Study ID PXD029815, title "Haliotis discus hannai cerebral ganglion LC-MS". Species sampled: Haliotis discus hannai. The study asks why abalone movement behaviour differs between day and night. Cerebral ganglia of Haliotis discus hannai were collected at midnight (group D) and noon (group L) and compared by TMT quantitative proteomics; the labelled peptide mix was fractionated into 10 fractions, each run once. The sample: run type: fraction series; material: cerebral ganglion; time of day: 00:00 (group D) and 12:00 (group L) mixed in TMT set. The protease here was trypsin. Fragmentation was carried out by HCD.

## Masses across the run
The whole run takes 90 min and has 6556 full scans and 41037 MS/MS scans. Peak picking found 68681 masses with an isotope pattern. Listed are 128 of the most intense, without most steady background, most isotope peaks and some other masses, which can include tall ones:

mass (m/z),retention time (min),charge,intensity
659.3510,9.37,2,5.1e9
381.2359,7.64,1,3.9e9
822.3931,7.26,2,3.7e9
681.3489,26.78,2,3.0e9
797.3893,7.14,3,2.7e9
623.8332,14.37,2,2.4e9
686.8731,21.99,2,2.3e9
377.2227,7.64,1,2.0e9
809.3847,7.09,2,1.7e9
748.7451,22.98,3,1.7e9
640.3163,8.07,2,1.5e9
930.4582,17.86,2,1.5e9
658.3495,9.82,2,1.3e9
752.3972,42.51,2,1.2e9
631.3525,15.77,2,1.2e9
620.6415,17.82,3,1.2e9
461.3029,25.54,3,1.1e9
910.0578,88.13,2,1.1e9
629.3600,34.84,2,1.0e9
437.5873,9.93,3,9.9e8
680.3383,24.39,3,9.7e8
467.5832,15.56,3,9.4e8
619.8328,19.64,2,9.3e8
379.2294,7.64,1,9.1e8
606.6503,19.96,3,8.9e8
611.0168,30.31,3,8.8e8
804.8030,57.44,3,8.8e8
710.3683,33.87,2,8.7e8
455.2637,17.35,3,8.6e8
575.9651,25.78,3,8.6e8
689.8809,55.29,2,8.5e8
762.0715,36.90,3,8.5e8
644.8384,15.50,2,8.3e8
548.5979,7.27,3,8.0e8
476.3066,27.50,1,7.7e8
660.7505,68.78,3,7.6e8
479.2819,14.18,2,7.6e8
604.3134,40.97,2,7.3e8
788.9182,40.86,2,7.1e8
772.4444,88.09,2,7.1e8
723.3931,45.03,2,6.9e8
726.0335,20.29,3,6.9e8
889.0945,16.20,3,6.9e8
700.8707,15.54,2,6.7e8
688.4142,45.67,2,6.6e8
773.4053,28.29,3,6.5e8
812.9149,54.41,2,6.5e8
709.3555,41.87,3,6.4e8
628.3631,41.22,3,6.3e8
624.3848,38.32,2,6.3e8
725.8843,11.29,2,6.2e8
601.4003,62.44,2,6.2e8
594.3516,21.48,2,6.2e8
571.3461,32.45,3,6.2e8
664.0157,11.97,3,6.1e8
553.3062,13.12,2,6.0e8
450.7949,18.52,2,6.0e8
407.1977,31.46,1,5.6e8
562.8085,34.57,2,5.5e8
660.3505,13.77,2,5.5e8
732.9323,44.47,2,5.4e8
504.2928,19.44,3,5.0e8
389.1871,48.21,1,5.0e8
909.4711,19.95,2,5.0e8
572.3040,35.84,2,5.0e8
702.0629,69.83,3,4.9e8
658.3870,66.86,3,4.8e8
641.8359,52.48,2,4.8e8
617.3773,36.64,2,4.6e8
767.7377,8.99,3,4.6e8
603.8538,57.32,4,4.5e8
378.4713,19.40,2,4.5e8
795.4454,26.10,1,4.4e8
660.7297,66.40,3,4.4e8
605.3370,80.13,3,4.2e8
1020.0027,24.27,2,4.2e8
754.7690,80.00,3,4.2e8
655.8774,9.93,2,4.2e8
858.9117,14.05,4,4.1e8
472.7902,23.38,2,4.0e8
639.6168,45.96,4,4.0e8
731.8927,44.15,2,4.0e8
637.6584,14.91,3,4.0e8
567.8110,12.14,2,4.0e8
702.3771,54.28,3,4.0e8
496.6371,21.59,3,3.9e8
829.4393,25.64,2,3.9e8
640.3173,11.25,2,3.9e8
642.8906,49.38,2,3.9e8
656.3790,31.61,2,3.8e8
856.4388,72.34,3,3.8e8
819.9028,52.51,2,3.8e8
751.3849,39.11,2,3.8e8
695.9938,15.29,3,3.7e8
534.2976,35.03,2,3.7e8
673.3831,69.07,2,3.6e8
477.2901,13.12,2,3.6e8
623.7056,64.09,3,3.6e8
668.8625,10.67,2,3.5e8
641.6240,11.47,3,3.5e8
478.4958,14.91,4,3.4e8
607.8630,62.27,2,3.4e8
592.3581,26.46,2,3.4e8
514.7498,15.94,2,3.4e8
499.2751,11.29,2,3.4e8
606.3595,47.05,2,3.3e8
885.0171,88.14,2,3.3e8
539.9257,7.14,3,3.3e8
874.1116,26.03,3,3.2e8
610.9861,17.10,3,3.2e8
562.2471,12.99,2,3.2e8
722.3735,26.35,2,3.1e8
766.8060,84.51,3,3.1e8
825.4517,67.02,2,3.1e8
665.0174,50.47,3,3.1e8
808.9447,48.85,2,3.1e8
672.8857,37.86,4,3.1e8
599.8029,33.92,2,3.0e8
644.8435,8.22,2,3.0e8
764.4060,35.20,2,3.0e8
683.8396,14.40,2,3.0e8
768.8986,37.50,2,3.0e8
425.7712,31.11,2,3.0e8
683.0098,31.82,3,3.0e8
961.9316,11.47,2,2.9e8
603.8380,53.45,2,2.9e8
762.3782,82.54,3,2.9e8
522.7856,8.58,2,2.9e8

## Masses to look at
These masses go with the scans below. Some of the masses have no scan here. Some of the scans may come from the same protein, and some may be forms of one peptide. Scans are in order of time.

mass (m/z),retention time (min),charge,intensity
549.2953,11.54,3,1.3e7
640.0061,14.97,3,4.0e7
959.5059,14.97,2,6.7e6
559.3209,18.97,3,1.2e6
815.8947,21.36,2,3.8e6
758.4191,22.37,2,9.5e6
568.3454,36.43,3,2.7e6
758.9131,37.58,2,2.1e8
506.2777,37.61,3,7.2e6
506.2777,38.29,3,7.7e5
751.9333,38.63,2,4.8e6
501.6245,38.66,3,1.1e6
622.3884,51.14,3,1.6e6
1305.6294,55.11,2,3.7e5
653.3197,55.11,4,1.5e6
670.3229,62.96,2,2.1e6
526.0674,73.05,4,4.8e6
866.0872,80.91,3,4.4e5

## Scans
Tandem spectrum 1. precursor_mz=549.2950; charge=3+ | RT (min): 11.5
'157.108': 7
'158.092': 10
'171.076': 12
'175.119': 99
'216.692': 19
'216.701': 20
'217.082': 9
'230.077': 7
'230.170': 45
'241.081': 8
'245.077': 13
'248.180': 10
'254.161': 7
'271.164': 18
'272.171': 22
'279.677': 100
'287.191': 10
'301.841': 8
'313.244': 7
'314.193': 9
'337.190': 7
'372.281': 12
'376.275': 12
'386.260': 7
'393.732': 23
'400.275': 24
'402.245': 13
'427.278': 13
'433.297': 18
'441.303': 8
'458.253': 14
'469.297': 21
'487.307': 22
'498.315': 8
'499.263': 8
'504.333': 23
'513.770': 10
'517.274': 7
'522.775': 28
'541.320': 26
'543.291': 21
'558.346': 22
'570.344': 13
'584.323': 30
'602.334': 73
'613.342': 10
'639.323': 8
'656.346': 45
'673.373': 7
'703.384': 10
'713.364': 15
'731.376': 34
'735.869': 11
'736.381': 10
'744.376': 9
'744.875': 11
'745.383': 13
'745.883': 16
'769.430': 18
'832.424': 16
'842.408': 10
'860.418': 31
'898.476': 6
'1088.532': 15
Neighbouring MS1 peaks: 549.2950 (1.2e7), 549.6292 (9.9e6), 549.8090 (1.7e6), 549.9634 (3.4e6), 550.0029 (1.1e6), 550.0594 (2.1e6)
First choice: EK(+229.16)DEEIDNIRR
Match confidence: 0.99
Other contenders: none
From: Paramyosin (A0A286QYA2, Haliotis discus)
Fragment ions:
mz,ion
279.677,y4 2+
175.119,y1
602.334,b3
656.346,y5-NH3
230.170,tag ion
731.376,b4
860.418,b5
584.323,b3-H2O
522.775,y8 2+
541.320,y4-NH3
393.732,y6 2+
487.307,b2
558.346,y4
469.297,b2-H2O
543.291,precursor-H2O 3+
271.164,y4-NH3 2+
769.430,y6-NH3
832.424,a5
713.364,b4-H2O
1088.532,b7
458.253,y7 2+
245.077,internal DE
427.278,y3-NH3
703.384,a4
736.381,b10 2+
513.770,y8-H2O 2+
842.408,b5-H2O
158.092,y1-NH3
217.082,internal DE-CO
314.193,y2-NH3
499.263,internal DNIR
157.108,y1-H2O
337.190,y5 2+
230.077,internal DN
673.373,y5
898.476,y7-NH3

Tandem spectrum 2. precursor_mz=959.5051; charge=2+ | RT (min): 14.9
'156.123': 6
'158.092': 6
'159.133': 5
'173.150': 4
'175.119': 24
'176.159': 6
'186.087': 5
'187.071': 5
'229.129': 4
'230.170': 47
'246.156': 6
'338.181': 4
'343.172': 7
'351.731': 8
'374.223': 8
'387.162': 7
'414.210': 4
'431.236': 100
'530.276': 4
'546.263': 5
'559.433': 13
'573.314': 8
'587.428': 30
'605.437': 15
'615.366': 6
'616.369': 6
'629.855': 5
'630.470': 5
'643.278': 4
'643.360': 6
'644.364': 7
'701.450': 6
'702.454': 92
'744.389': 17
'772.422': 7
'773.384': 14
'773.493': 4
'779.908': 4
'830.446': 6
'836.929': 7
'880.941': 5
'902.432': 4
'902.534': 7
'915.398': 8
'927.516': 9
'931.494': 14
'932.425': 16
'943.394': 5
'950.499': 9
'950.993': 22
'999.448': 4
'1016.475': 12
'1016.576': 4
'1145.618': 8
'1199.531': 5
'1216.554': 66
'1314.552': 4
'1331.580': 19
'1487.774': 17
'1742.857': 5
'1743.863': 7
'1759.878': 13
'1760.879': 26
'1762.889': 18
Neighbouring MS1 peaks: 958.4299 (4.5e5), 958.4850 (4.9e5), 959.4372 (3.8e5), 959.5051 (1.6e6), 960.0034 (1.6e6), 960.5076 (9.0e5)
First choice: (+229.16)-K(+229.16)N(+0.98)AENELNDANAR
Match confidence: 0.99
Other contenders: none
From: Paramyosin (A0A286QYA2, Haliotis discus)
Fragment ions:
mz,ion
431.236,y4
702.454,b2
1216.554,y11
230.170,tag ion
587.428,b1
175.119,y1
950.993,precursor-NH3 2+
1331.580,y12
1487.774,b9
744.389,b9 2+
773.384,y7
559.433,a1
1016.475,y9
950.499,precursor-H2O 2+
573.314,b6 2+
1145.618,b6
836.929,b11 2+
343.172,y3-NH3
902.534,b4
158.092,y1-NH3
246.156,y2
629.855,b7 2+
1199.531,y11-NH3
546.263,y5
186.087,internal AN
187.071,internal N(+0.98)A
643.278,y6-NH3
229.129,y2-NH3
779.908,b10 2+
1016.576,b5
773.493,b3
999.448,y9-NH3
414.210,y4-NH3
1314.552,y12-NH3
902.432,y8

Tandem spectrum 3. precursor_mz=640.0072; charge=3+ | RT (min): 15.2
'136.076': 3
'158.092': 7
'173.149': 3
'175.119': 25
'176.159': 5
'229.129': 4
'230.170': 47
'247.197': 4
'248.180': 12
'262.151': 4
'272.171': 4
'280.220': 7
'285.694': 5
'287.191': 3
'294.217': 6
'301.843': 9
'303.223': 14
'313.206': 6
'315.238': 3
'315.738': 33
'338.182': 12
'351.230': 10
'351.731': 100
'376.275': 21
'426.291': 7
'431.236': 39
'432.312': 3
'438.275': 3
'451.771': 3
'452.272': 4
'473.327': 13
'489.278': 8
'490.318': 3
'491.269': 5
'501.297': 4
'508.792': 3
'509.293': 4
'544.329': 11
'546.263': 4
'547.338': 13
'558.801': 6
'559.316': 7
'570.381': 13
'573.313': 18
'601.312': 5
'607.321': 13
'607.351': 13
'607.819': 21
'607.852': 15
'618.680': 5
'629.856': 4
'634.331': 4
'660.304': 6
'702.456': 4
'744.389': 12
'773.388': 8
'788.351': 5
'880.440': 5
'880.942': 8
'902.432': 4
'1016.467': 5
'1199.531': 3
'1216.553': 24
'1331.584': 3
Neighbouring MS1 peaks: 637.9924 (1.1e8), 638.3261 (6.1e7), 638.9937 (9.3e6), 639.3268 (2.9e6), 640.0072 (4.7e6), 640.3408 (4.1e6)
The same neutral mass as scan 2, at another charge and at about the same time. The peaks in common include scan 2's y1, y4, y5, y7, y8, y9, y11 and y12.
First choice: (+229.16)-K(+229.16)N(+0.98)AENELNDANAR
Match confidence: 0.99
Other contenders: none
From: Paramyosin (A0A286QYA2, Haliotis discus)
Fragment ions:
mz,ion
351.731,b2 2+
230.170,tag ion
431.236,y4
175.119,y1
1216.553,y11
573.313,b6 2+
744.389,b9 2+
773.388,y7
158.092,y1-NH3
660.304,y6
294.217,b1 2+
1016.467,y9
509.293,b5 2+ M+1
634.331,precursor-NH3 3+
702.456,b2
229.129,y2-NH3
629.856,b7 2+
546.263,y5
902.432,y8
508.792,b5 2+
1331.584,y12
451.771,b4 2+
1199.531,y11-NH3

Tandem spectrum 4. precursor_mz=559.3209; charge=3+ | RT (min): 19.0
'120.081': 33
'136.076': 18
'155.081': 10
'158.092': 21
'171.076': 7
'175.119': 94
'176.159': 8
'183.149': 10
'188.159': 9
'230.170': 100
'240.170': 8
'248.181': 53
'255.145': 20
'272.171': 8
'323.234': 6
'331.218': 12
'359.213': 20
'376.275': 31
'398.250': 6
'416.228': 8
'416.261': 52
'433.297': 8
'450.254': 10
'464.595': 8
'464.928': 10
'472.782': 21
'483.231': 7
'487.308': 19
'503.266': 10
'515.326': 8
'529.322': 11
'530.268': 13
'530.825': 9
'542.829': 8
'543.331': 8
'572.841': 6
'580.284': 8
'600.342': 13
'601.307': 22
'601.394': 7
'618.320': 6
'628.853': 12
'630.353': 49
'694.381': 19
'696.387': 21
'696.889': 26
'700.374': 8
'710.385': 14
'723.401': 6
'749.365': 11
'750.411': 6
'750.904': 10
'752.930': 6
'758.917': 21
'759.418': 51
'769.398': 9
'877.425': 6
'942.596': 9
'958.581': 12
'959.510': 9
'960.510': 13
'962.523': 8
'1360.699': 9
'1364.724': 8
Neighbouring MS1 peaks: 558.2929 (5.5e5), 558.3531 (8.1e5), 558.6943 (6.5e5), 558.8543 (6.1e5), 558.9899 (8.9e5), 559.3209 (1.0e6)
First choice: (+229.16)-ENK(+229.16)NLSDQLR picked at isotope +1
Match confidence: 0.90
Other contenders: none
From: Paramyosin (A0A286QYA2, Haliotis discus)
Fragment ions:
mz,ion
230.170,tag ion
175.119,y1
416.261,y3
630.353,b7 2+
158.092,y1-NH3
472.782,b4 2+
359.213,b1
694.381,b8 2+
331.218,a1
529.322,b5 2+
618.320,y5
572.841,b6 2+
398.250,y3-H2O

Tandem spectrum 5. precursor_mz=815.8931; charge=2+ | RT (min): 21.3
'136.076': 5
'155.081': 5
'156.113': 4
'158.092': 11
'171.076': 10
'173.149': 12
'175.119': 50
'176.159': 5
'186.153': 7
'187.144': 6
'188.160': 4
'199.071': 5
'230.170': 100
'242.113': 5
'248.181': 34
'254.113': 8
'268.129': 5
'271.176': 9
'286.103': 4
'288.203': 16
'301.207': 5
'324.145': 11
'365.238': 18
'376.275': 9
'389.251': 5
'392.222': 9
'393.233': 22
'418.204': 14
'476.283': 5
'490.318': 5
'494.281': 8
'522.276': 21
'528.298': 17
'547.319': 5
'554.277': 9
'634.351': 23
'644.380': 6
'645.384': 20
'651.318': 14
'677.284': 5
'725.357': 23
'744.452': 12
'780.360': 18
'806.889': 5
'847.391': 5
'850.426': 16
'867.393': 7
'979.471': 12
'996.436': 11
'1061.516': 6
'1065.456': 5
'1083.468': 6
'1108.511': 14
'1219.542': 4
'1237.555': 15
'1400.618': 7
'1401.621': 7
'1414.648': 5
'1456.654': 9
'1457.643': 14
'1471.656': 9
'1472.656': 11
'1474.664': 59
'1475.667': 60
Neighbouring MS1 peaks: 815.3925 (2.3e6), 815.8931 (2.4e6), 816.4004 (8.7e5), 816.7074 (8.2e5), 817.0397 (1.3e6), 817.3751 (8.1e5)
First choice: (+229.16)-YEEESESASTLR picked at isotope +1
Match confidence: 0.99
Other contenders: none
From: Paramyosin (A0A286QYA2, Haliotis discus)
Fragment ions:
mz,ion
230.170,tag ion
175.119,y1
634.351,y6
393.233,b1
522.276,b2
365.238,a1
780.360,b4
288.203,y2
850.426,y8
1237.555,y11
651.318,b3
1108.511,y10
979.471,y9
158.092,y1-NH3
996.436,b6
271.176,y2-NH3
494.281,a2
867.393,b5
1083.468,b7
476.283,y4
389.251,y3
547.319,y5
1065.456,b7-H2O
136.076,imm Y
1219.542,y11-H2O

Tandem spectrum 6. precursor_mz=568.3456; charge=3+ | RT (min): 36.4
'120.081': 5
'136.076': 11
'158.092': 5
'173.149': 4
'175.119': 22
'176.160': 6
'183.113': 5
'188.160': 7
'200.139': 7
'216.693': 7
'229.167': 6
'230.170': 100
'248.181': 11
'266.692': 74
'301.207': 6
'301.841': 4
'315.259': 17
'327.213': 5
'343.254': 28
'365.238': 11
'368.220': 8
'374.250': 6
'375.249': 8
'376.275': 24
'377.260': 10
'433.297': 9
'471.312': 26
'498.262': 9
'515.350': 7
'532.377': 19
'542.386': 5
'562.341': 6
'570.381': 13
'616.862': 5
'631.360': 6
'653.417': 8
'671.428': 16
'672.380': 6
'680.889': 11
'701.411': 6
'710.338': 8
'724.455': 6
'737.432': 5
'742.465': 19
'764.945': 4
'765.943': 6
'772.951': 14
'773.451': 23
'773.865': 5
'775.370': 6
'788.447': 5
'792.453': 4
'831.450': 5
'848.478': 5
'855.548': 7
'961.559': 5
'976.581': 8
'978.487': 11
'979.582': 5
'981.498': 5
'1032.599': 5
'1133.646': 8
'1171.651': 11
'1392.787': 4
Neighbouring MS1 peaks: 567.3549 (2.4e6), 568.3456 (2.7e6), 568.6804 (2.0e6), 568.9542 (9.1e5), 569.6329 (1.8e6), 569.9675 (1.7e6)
First choice: (+229.16)-IQVTALSNDK(+229.16)R
Match confidence: 0.99
Other contenders: none
From: Paramyosin (A0A286QYA2, Haliotis discus)
Fragment ions:
mz,ion
230.170,tag ion
266.692,y2 2+
343.254,b1
471.312,b2
175.119,y1
532.377,y2
742.465,b5
315.259,a1
671.428,b4
570.381,b3
1171.651,b9
680.889,y10 2+
1133.646,y8
653.417,b4-H2O
515.350,y2-NH3
855.548,b6
672.380,y10-NH3 2+
724.455,b5-H2O
562.341,precursor-H2O 3+
158.092,y1-NH3
831.450,y5-NH3
848.478,y5
1032.599,y7
616.862,y9 2+
542.386,a3
961.559,y6

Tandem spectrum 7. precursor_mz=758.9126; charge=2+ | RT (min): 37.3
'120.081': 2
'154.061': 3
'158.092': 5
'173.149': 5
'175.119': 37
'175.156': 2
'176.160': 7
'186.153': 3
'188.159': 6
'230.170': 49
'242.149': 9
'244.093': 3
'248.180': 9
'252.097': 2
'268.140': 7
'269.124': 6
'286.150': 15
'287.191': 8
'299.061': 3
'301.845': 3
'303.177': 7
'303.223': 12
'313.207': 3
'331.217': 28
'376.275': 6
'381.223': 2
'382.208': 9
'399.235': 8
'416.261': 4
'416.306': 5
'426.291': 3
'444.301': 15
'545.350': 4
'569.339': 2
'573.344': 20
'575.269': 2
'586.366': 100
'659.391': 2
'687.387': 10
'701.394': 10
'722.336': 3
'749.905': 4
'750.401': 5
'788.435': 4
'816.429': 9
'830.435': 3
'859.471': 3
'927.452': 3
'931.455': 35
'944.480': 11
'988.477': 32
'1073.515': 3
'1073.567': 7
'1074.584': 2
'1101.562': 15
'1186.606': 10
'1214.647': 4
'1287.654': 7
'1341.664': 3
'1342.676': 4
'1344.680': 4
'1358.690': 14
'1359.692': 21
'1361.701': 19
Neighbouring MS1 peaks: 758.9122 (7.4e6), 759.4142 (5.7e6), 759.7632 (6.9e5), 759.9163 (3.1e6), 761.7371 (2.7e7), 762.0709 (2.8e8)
First choice: (+229.16)-TLENEN(+0.98)GILQR
Match confidence: 0.99
Other contenders: none
From: Paramyosin (A0A286QYA2, Haliotis discus)
Fragment ions:
mz,ion
586.366,y5
230.170,tag ion
175.119,y1
931.455,b6
988.477,b7
331.217,b1
573.344,b3
1101.562,b8
444.301,b2
286.150,y2-NH3
303.223,a1
944.480,y8
1186.606,y10
701.394,y6
687.387,b4
816.429,b5
242.149,internal LQ
399.235,y3-NH3
303.177,y2
1073.567,a8
750.401,precursor-NH3 2+
416.306,a2
158.092,y1-NH3
1214.647,b9
749.905,precursor-H2O 2+
416.261,y3
545.350,a3
788.435,a5
1073.515,y9
927.452,y8-NH3
830.435,y7
244.093,internal EN
426.291,b2-H2O
659.391,a4
569.339,y5-NH3

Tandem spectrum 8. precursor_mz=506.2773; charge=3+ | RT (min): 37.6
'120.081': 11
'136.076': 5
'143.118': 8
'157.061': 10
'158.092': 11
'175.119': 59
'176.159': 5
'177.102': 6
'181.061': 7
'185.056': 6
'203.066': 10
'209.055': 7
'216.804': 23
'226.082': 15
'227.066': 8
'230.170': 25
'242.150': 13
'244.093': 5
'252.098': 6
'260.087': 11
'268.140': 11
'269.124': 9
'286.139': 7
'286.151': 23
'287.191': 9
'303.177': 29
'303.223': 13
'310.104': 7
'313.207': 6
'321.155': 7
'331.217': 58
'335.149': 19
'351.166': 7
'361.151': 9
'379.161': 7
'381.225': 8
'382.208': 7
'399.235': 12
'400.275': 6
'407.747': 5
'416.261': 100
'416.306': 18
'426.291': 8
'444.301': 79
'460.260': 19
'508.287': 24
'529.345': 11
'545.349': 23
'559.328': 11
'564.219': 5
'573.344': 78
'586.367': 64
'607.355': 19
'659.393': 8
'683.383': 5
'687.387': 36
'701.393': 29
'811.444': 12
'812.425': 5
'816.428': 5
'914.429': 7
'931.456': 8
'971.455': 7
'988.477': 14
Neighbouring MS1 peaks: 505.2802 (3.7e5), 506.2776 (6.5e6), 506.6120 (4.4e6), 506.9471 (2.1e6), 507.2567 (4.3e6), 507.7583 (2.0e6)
Same neutral mass as scan 7, in a different charge state and at about the same time. Shared peaks include scan 7's b5, b6, b7, y1, y2, y3, y5 and y6.
First choice: (+229.16)-TLENEN(+0.98)GILQR
Match confidence: 0.99
Other contenders: none
From: Paramyosin (A0A286QYA2, Haliotis discus)
Fragment ions:
mz,ion
416.261,y3
444.301,b2
573.344,b3
586.367,y5
175.119,y1
331.217,b1
687.387,b4
701.393,y6
303.177,y2
230.170,tag ion
545.349,a3
286.151,y2-NH3
416.306,a2
226.082,internal EN-H2O
988.477,b7
303.223,a1
242.150,internal LQ
399.235,y3-NH3
529.345,y4
158.092,y1-NH3
931.456,b6
659.393,a4
426.291,b2-H2O
914.429,b6-NH3
286.139,internal N(+0.98)GI
971.455,b7-NH3
244.093,internal EN
812.425,y7-H2O
816.428,b5

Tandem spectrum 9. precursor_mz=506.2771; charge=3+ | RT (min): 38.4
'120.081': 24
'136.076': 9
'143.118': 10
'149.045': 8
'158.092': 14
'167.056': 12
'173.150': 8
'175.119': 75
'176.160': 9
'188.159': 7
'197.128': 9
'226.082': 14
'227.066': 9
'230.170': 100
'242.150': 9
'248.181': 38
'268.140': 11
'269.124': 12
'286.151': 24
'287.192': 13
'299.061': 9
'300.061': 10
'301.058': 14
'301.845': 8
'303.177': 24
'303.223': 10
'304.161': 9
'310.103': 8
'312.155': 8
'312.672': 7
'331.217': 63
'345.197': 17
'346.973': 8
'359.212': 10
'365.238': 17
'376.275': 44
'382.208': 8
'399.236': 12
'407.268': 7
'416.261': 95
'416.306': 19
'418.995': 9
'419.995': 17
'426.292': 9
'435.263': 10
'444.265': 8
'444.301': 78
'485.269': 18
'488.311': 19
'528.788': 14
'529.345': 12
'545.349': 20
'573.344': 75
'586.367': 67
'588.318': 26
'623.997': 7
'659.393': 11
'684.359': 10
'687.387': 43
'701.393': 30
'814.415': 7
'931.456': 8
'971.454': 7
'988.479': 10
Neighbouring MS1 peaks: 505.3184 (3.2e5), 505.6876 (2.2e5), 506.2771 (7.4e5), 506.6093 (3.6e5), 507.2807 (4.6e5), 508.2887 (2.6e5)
The same precursor as scan 8. Recurring here: scan 8's b6, b7, y1, y2, y3, y4, y5 and y6.
First choice: (+229.16)-TLENEN(+0.98)GILQR
Match confidence: 0.99
Other contenders: none
From: Paramyosin (A0A286QYA2, Haliotis discus)
Fragment ions:
mz,ion
230.170,tag ion
416.261,y3
444.301,b2
175.119,y1
573.344,b3
586.367,y5
331.217,b1
687.387,b4
701.393,y6
303.177,y2
286.151,y2-NH3
545.349,a3
416.306,a2
158.092,y1-NH3
399.236,y3-NH3
529.345,y4
659.393,a4
303.223,a1
988.479,b7
242.150,internal LQ
426.292,b2-H2O
931.456,b6
971.454,b7-NH3

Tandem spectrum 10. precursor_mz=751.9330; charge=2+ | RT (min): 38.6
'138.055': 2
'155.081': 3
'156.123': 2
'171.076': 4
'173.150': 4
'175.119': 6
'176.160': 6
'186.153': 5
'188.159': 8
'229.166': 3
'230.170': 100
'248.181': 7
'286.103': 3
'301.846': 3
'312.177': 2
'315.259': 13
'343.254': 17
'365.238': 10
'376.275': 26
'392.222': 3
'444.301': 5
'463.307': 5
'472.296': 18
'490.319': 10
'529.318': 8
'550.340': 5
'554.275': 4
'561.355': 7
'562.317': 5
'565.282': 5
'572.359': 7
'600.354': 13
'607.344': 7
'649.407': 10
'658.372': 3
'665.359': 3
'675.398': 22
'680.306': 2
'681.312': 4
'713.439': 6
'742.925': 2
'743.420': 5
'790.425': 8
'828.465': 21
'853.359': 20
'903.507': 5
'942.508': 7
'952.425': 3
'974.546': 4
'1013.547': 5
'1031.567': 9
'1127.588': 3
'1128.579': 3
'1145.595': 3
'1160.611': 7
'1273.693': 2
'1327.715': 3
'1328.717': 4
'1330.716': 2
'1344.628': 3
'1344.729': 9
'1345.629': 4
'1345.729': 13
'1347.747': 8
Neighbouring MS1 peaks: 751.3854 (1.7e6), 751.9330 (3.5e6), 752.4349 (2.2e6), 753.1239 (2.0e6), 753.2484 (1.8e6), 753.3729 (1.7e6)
First choice: (+229.16)-LEGALDNANK(+229.16)
Match confidence: 0.99
Other contenders: none
From: Paramyosin (A0A286QYA2, Haliotis discus)
Fragment ions:
mz,ion
230.170,tag ion
376.275,y1
675.398,y4
828.465,b6
472.296,b2
343.254,b1
600.354,b4
315.259,a1
490.319,y2
1031.567,y8
790.425,y5
529.318,b3
561.355,y3
572.359,a4
1160.611,y9
942.508,b7
713.439,b5
444.301,a2
743.420,precursor-NH3 2+
1013.547,b8
903.507,y6
974.546,y7
1127.588,b9
658.372,y4-NH3
742.925,precursor-H2O 2+

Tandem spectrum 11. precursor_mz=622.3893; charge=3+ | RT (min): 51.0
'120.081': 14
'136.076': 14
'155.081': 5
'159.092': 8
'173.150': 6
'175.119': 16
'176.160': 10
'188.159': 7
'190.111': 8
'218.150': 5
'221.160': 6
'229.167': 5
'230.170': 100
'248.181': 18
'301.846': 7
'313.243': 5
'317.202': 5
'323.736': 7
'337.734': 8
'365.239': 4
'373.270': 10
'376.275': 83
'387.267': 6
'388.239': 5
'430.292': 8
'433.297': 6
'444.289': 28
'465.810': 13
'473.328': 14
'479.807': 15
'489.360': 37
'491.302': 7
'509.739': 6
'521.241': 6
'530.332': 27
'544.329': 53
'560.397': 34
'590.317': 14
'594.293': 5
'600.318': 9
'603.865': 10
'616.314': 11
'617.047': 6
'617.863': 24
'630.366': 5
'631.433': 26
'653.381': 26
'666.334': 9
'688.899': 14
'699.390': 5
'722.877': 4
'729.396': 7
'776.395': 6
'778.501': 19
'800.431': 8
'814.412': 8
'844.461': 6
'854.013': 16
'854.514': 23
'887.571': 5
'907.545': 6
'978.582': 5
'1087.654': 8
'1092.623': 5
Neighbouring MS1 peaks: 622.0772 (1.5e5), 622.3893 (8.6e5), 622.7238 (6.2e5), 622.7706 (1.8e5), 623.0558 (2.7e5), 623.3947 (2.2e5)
First choice: (+229.16)-SK(+229.16)VNAEFAALK(+229.16)
Match confidence: 0.99
Other contenders: none
From: Paramyosin (A0A286QYA2, Haliotis discus)
Fragment ions:
mz,ion
230.170,tag ion
376.275,y1
544.329,b6 2+
489.360,y2
560.397,y3
444.289,b4 2+
653.381,b8 2+
631.433,y4
617.863,b7 2+
778.501,y5
479.807,b5 2+
688.899,b9 2+
120.081,imm F
337.734,b2 2+
1087.654,b6
387.267,b3 2+
907.545,y6
887.571,b4
317.202,b1
978.582,y7
1092.623,y8

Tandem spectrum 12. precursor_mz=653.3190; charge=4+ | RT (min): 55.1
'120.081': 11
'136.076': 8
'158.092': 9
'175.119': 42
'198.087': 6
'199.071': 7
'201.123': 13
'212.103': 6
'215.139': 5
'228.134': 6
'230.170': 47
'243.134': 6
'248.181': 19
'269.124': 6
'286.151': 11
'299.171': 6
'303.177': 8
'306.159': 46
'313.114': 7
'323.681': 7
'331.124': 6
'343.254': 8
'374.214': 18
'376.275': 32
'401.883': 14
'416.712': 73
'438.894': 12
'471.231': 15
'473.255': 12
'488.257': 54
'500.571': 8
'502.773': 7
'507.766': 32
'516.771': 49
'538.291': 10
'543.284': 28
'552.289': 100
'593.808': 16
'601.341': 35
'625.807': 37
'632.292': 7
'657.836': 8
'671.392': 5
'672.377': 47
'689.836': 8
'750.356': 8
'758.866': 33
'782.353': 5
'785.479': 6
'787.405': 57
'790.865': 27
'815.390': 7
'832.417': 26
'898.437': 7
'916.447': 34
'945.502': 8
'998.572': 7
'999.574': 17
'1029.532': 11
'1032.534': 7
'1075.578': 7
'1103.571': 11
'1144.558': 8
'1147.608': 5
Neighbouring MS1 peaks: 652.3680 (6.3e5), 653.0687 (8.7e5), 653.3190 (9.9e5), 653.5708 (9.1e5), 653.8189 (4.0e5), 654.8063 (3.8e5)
First choice: (+229.16)-RMEADISAM(+15.99)QSDLEDAINAQR picked at isotope +1
Match confidence: 0.99
Other contenders: none
From: Paramyosin (A0A286QYA2, Haliotis discus)
Fragment ions:
mz,ion
552.289,b8 2+
416.712,b5 2+
787.405,y7
488.257,y4
516.771,b7 2+
230.170,tag ion
672.377,y6
175.119,y1
625.807,b9 2+
601.341,y5
916.447,y8
507.766,b7-H2O 2+
543.284,b8-H2O 2+
790.865,b12 2+
832.417,b5
374.214,y3
471.231,y4-NH3
201.123,internal IS
473.255,b6 2+
286.151,y2-NH3
1029.532,y9
1103.571,b8
158.092,y1-NH3
1144.558,y10
689.836,b10 2+
945.502,b6
303.177,y2
1075.578,a8
313.114,internal QSD-H2O
1032.534,b7
815.390,b5-NH3
323.681,b3 2+
898.437,y8-H2O
299.171,internal AIN
228.134,internal IN
243.134,internal LE
331.124,internal QSD
215.139,internal LE-CO
782.353,b12-NH3 2+

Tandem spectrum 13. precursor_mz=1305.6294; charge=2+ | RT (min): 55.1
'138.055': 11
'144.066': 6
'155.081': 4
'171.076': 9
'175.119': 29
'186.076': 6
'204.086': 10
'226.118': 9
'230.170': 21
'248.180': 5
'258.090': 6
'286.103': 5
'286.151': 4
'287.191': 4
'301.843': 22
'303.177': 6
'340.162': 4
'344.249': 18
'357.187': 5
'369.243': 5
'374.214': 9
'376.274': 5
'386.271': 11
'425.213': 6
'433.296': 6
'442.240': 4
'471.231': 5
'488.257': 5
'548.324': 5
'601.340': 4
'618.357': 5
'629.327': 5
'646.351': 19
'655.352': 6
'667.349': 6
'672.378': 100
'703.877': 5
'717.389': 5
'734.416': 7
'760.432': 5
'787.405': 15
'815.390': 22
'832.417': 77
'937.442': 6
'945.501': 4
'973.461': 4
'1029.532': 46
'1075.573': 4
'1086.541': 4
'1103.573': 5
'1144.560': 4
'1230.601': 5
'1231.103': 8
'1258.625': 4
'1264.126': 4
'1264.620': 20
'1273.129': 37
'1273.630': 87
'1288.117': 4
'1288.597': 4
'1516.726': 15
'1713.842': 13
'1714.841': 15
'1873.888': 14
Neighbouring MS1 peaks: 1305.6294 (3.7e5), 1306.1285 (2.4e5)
First choice: (+229.16)-RMEADISAM(+15.99)QSDLEDAINAQR picked at isotope +1
Match confidence: 0.99
Other contenders: none
From: Paramyosin (A0A286QYA2, Haliotis discus)
Fragment ions:
mz,ion
672.378,y6
1273.630,precursor-CH4SO 2+ M+1
832.417,b5
1029.532,y9
1273.129,precursor-CH4SO 2+
175.119,y1
815.390,b5-NH3
230.170,tag ion
646.351,b3
1714.841,y16-CH4SO M+1
1516.726,b12-CH4SO
787.405,y7
1873.888,b15-CH4SO
1713.842,y16-CH4SO
386.271,b1
374.214,y3
303.177,y2
655.352,y6-NH3
471.231,y4-NH3
717.389,b4
488.257,y4
618.357,a3
357.187,y3-NH3
629.327,b3-NH3
1103.573,b8
945.501,b6
1075.573,a8
1086.541,b8-NH3
1144.560,y10
601.340,y5
286.151,y2-NH3

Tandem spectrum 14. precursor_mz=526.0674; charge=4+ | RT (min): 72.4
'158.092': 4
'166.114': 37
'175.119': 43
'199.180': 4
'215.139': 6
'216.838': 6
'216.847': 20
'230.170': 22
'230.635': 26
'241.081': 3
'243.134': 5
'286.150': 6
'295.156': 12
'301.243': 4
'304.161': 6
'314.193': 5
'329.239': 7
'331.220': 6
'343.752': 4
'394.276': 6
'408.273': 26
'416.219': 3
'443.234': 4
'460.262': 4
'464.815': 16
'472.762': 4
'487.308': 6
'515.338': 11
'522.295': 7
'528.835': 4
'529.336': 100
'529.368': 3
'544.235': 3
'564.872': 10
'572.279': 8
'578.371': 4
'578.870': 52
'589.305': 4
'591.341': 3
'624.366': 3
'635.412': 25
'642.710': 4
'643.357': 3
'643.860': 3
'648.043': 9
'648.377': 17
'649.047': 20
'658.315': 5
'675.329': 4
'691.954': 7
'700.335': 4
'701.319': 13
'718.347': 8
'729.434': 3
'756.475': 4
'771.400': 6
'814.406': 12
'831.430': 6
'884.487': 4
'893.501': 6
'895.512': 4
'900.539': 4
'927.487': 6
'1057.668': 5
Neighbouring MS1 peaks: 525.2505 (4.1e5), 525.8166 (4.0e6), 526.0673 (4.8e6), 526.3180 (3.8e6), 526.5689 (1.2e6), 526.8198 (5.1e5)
First choice: (+229.16)-VK(+229.16)ELEVLLEEERR picked at isotope +1
Match confidence: 0.99
Other contenders: none
From: Paramyosin (A0A286QYA2, Haliotis discus)
Fragment ions:
mz,ion
529.336,b5 2+
578.870,b6 2+
175.119,y1
166.114,y2 2+
408.273,b3 2+
230.635,y3 2+
635.412,b7 2+
230.170,tag ion
464.815,b4 2+
701.319,y5-NH3
295.156,y4 2+
814.406,y6-NH3
718.347,y5
572.279,y4-NH3
691.954,b8 2+
329.239,b1
522.295,y8 2+
331.220,y2
215.139,internal EL-CO
286.150,y4-H2O 2+
831.430,y6
927.487,y7-NH3
487.308,internal K(+229.16)E
243.134,internal EL
1057.668,b5
314.193,y2-NH3
158.092,y1-NH3
472.762,y7 2+
343.752,b2 2+
756.475,b9 2+
700.335,y5-H2O
589.305,y4
301.243,a1
443.234,y3-NH3
460.262,y3
642.710,b12 3+
643.860,y10 2+ M+1
416.219,y6 2+
729.434,internal K(+229.16)ELE
643.357,y10 2+
544.235,internal EEER
591.341,y12 3+

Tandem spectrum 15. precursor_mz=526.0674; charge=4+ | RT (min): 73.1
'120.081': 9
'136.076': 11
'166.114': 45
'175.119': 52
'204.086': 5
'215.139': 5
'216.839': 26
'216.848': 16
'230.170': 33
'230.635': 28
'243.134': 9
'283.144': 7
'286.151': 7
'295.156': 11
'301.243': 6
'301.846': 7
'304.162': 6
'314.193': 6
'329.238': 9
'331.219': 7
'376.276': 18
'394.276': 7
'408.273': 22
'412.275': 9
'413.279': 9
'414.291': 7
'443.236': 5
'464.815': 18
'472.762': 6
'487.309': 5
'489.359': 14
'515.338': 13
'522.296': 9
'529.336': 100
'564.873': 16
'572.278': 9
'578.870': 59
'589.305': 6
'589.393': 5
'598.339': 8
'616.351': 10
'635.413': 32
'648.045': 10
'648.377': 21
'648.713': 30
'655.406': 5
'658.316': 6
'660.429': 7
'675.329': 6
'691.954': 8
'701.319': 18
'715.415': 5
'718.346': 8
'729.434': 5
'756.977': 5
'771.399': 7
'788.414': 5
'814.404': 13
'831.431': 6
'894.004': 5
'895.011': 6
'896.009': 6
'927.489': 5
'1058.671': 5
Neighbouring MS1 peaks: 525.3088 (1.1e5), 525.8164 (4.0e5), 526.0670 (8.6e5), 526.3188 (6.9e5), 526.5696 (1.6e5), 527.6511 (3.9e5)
First choice: (+229.16)-VK(+229.16)ELEVLLEEERR picked at isotope +1
Match confidence: 0.99
Other contenders: none
From: Paramyosin (A0A286QYA2, Haliotis discus)
Fragment ions:
mz,ion
529.336,b5 2+
578.870,b6 2+
175.119,y1
166.114,y2 2+
230.170,tag ion
635.413,b7 2+
230.635,y3 2+
408.273,b3 2+
701.319,y5-NH3
464.815,b4 2+
814.404,y6-NH3
295.156,y4 2+
522.296,y8 2+
572.278,y4-NH3
329.238,b1
243.134,internal EL
691.954,b8 2+
718.346,y5
331.219,y2
286.151,y4-H2O 2+
831.431,y6
472.762,y7 2+
589.305,y4
301.243,a1
314.193,y2-NH3
443.236,y3-NH3
927.489,y7-NH3
487.309,internal K(+229.16)E
215.139,internal EL-CO
729.434,internal K(+229.16)ELE

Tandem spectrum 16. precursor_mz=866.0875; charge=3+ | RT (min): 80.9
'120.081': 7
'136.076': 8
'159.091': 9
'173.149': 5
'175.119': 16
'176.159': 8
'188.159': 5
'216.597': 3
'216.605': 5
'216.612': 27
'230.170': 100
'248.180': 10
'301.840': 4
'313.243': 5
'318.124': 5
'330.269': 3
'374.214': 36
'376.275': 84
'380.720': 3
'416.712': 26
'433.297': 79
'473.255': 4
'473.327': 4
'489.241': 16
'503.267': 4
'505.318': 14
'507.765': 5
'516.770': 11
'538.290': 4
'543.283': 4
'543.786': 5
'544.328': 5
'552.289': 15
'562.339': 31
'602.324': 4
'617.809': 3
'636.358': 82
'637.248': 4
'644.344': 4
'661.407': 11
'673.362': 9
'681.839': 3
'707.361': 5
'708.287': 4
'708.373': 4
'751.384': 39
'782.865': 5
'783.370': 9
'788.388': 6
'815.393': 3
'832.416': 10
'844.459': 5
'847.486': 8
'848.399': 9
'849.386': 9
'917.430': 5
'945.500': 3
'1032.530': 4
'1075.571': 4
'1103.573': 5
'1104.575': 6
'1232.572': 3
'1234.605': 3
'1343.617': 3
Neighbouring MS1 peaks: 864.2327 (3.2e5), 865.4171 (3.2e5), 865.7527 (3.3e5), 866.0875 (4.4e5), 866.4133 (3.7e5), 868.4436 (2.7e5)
First choice: (+229.16)-RMEADISAMQSDLEDAIN(+0.98)AQR picked at isotope +2
Match confidence: 0.65
Other contenders: other, probability 0.35
From: Paramyosin (A0A286QYA2, Haliotis discus), if the peptide is right
Fragment ions:
mz,ion
230.170,tag ion
374.214,y3
416.712,b5 2+
489.241,y4
175.119,y1
552.289,b8 2+
516.770,b7 2+
832.416,b5
783.370,b12 2+ M+1
673.362,y6
788.388,y7
1104.575,b8 M+1
782.865,b12 2+
917.430,y8
1103.573,b8
507.765,b7-H2O 2+
543.786,b8-H2O 2+ M+1
1075.571,a8
543.283,b8-H2O 2+
473.255,b6 2+
1032.530,b7
602.324,y5
815.393,b5-NH3
1234.605,b9
1343.617,y12-NH3
681.839,b10 2+
1232.572,y11
617.809,b9 2+
945.500,b6

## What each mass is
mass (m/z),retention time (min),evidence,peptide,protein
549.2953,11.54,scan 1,EK(+229.16)DEEIDNIRR,Paramyosin (A0A286QYA2)
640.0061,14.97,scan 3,(+229.16)-K(+229.16)N(+0.98)AENELNDANAR,Paramyosin (A0A286QYA2)
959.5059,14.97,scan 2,(+229.16)-K(+229.16)N(+0.98)AENELNDANAR,Paramyosin (A0A286QYA2)
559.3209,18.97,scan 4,(+229.16)-ENK(+229.16)NLSDQLR picked at isotope +1,Paramyosin (A0A286QYA2)
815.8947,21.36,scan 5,(+229.16)-YEEESESASTLR picked at isotope +1,Paramyosin (A0A286QYA2)
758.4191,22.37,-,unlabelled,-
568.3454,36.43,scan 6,(+229.16)-IQVTALSNDK(+229.16)R,Paramyosin (A0A286QYA2)
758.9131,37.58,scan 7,(+229.16)-TLENEN(+0.98)GILQR,Paramyosin (A0A286QYA2)
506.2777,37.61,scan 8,(+229.16)-TLENEN(+0.98)GILQR,Paramyosin (A0A286QYA2)
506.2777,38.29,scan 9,(+229.16)-TLENEN(+0.98)GILQR,Paramyosin (A0A286QYA2)
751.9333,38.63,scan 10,(+229.16)-LEGALDNANK(+229.16),Paramyosin (A0A286QYA2)
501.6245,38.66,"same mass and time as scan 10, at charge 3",(+229.16)-LEGALDNANK(+229.16),Paramyosin (A0A286QYA2)
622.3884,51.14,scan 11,(+229.16)-SK(+229.16)VNAEFAALK(+229.16),Paramyosin (A0A286QYA2)
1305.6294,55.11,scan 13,(+229.16)-RMEADISAM(+15.99)QSDLEDAINAQR picked at isotope +1,Paramyosin (A0A286QYA2)
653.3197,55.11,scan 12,(+229.16)-RMEADISAM(+15.99)QSDLEDAINAQR picked at isotope +1,Paramyosin (A0A286QYA2)
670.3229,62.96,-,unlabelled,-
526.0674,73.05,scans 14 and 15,(+229.16)-VK(+229.16)ELEVLLEEERR picked at isotope +1,Paramyosin (A0A286QYA2)
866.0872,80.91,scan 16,(+229.16)-RMEADISAMQSDLEDAIN(+0.98)AQR picked at isotope +2 (uncertain),"Paramyosin (A0A286QYA2), if the peptide is right"

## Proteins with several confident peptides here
- Scans 1, 2, 3, 4, 5, 6, 7, 8, 9, 10, 11, 12, 13, 14 and 15: 10 peptides of Paramyosin (A0A286QYA2, Haliotis discus). These scans cover residues 269-280, 284-294, 370-380, 423-432, 500-510, 548-557, 573-585, 623-635 and 641-672 of its 860 residues. Scan 16 may belong here too.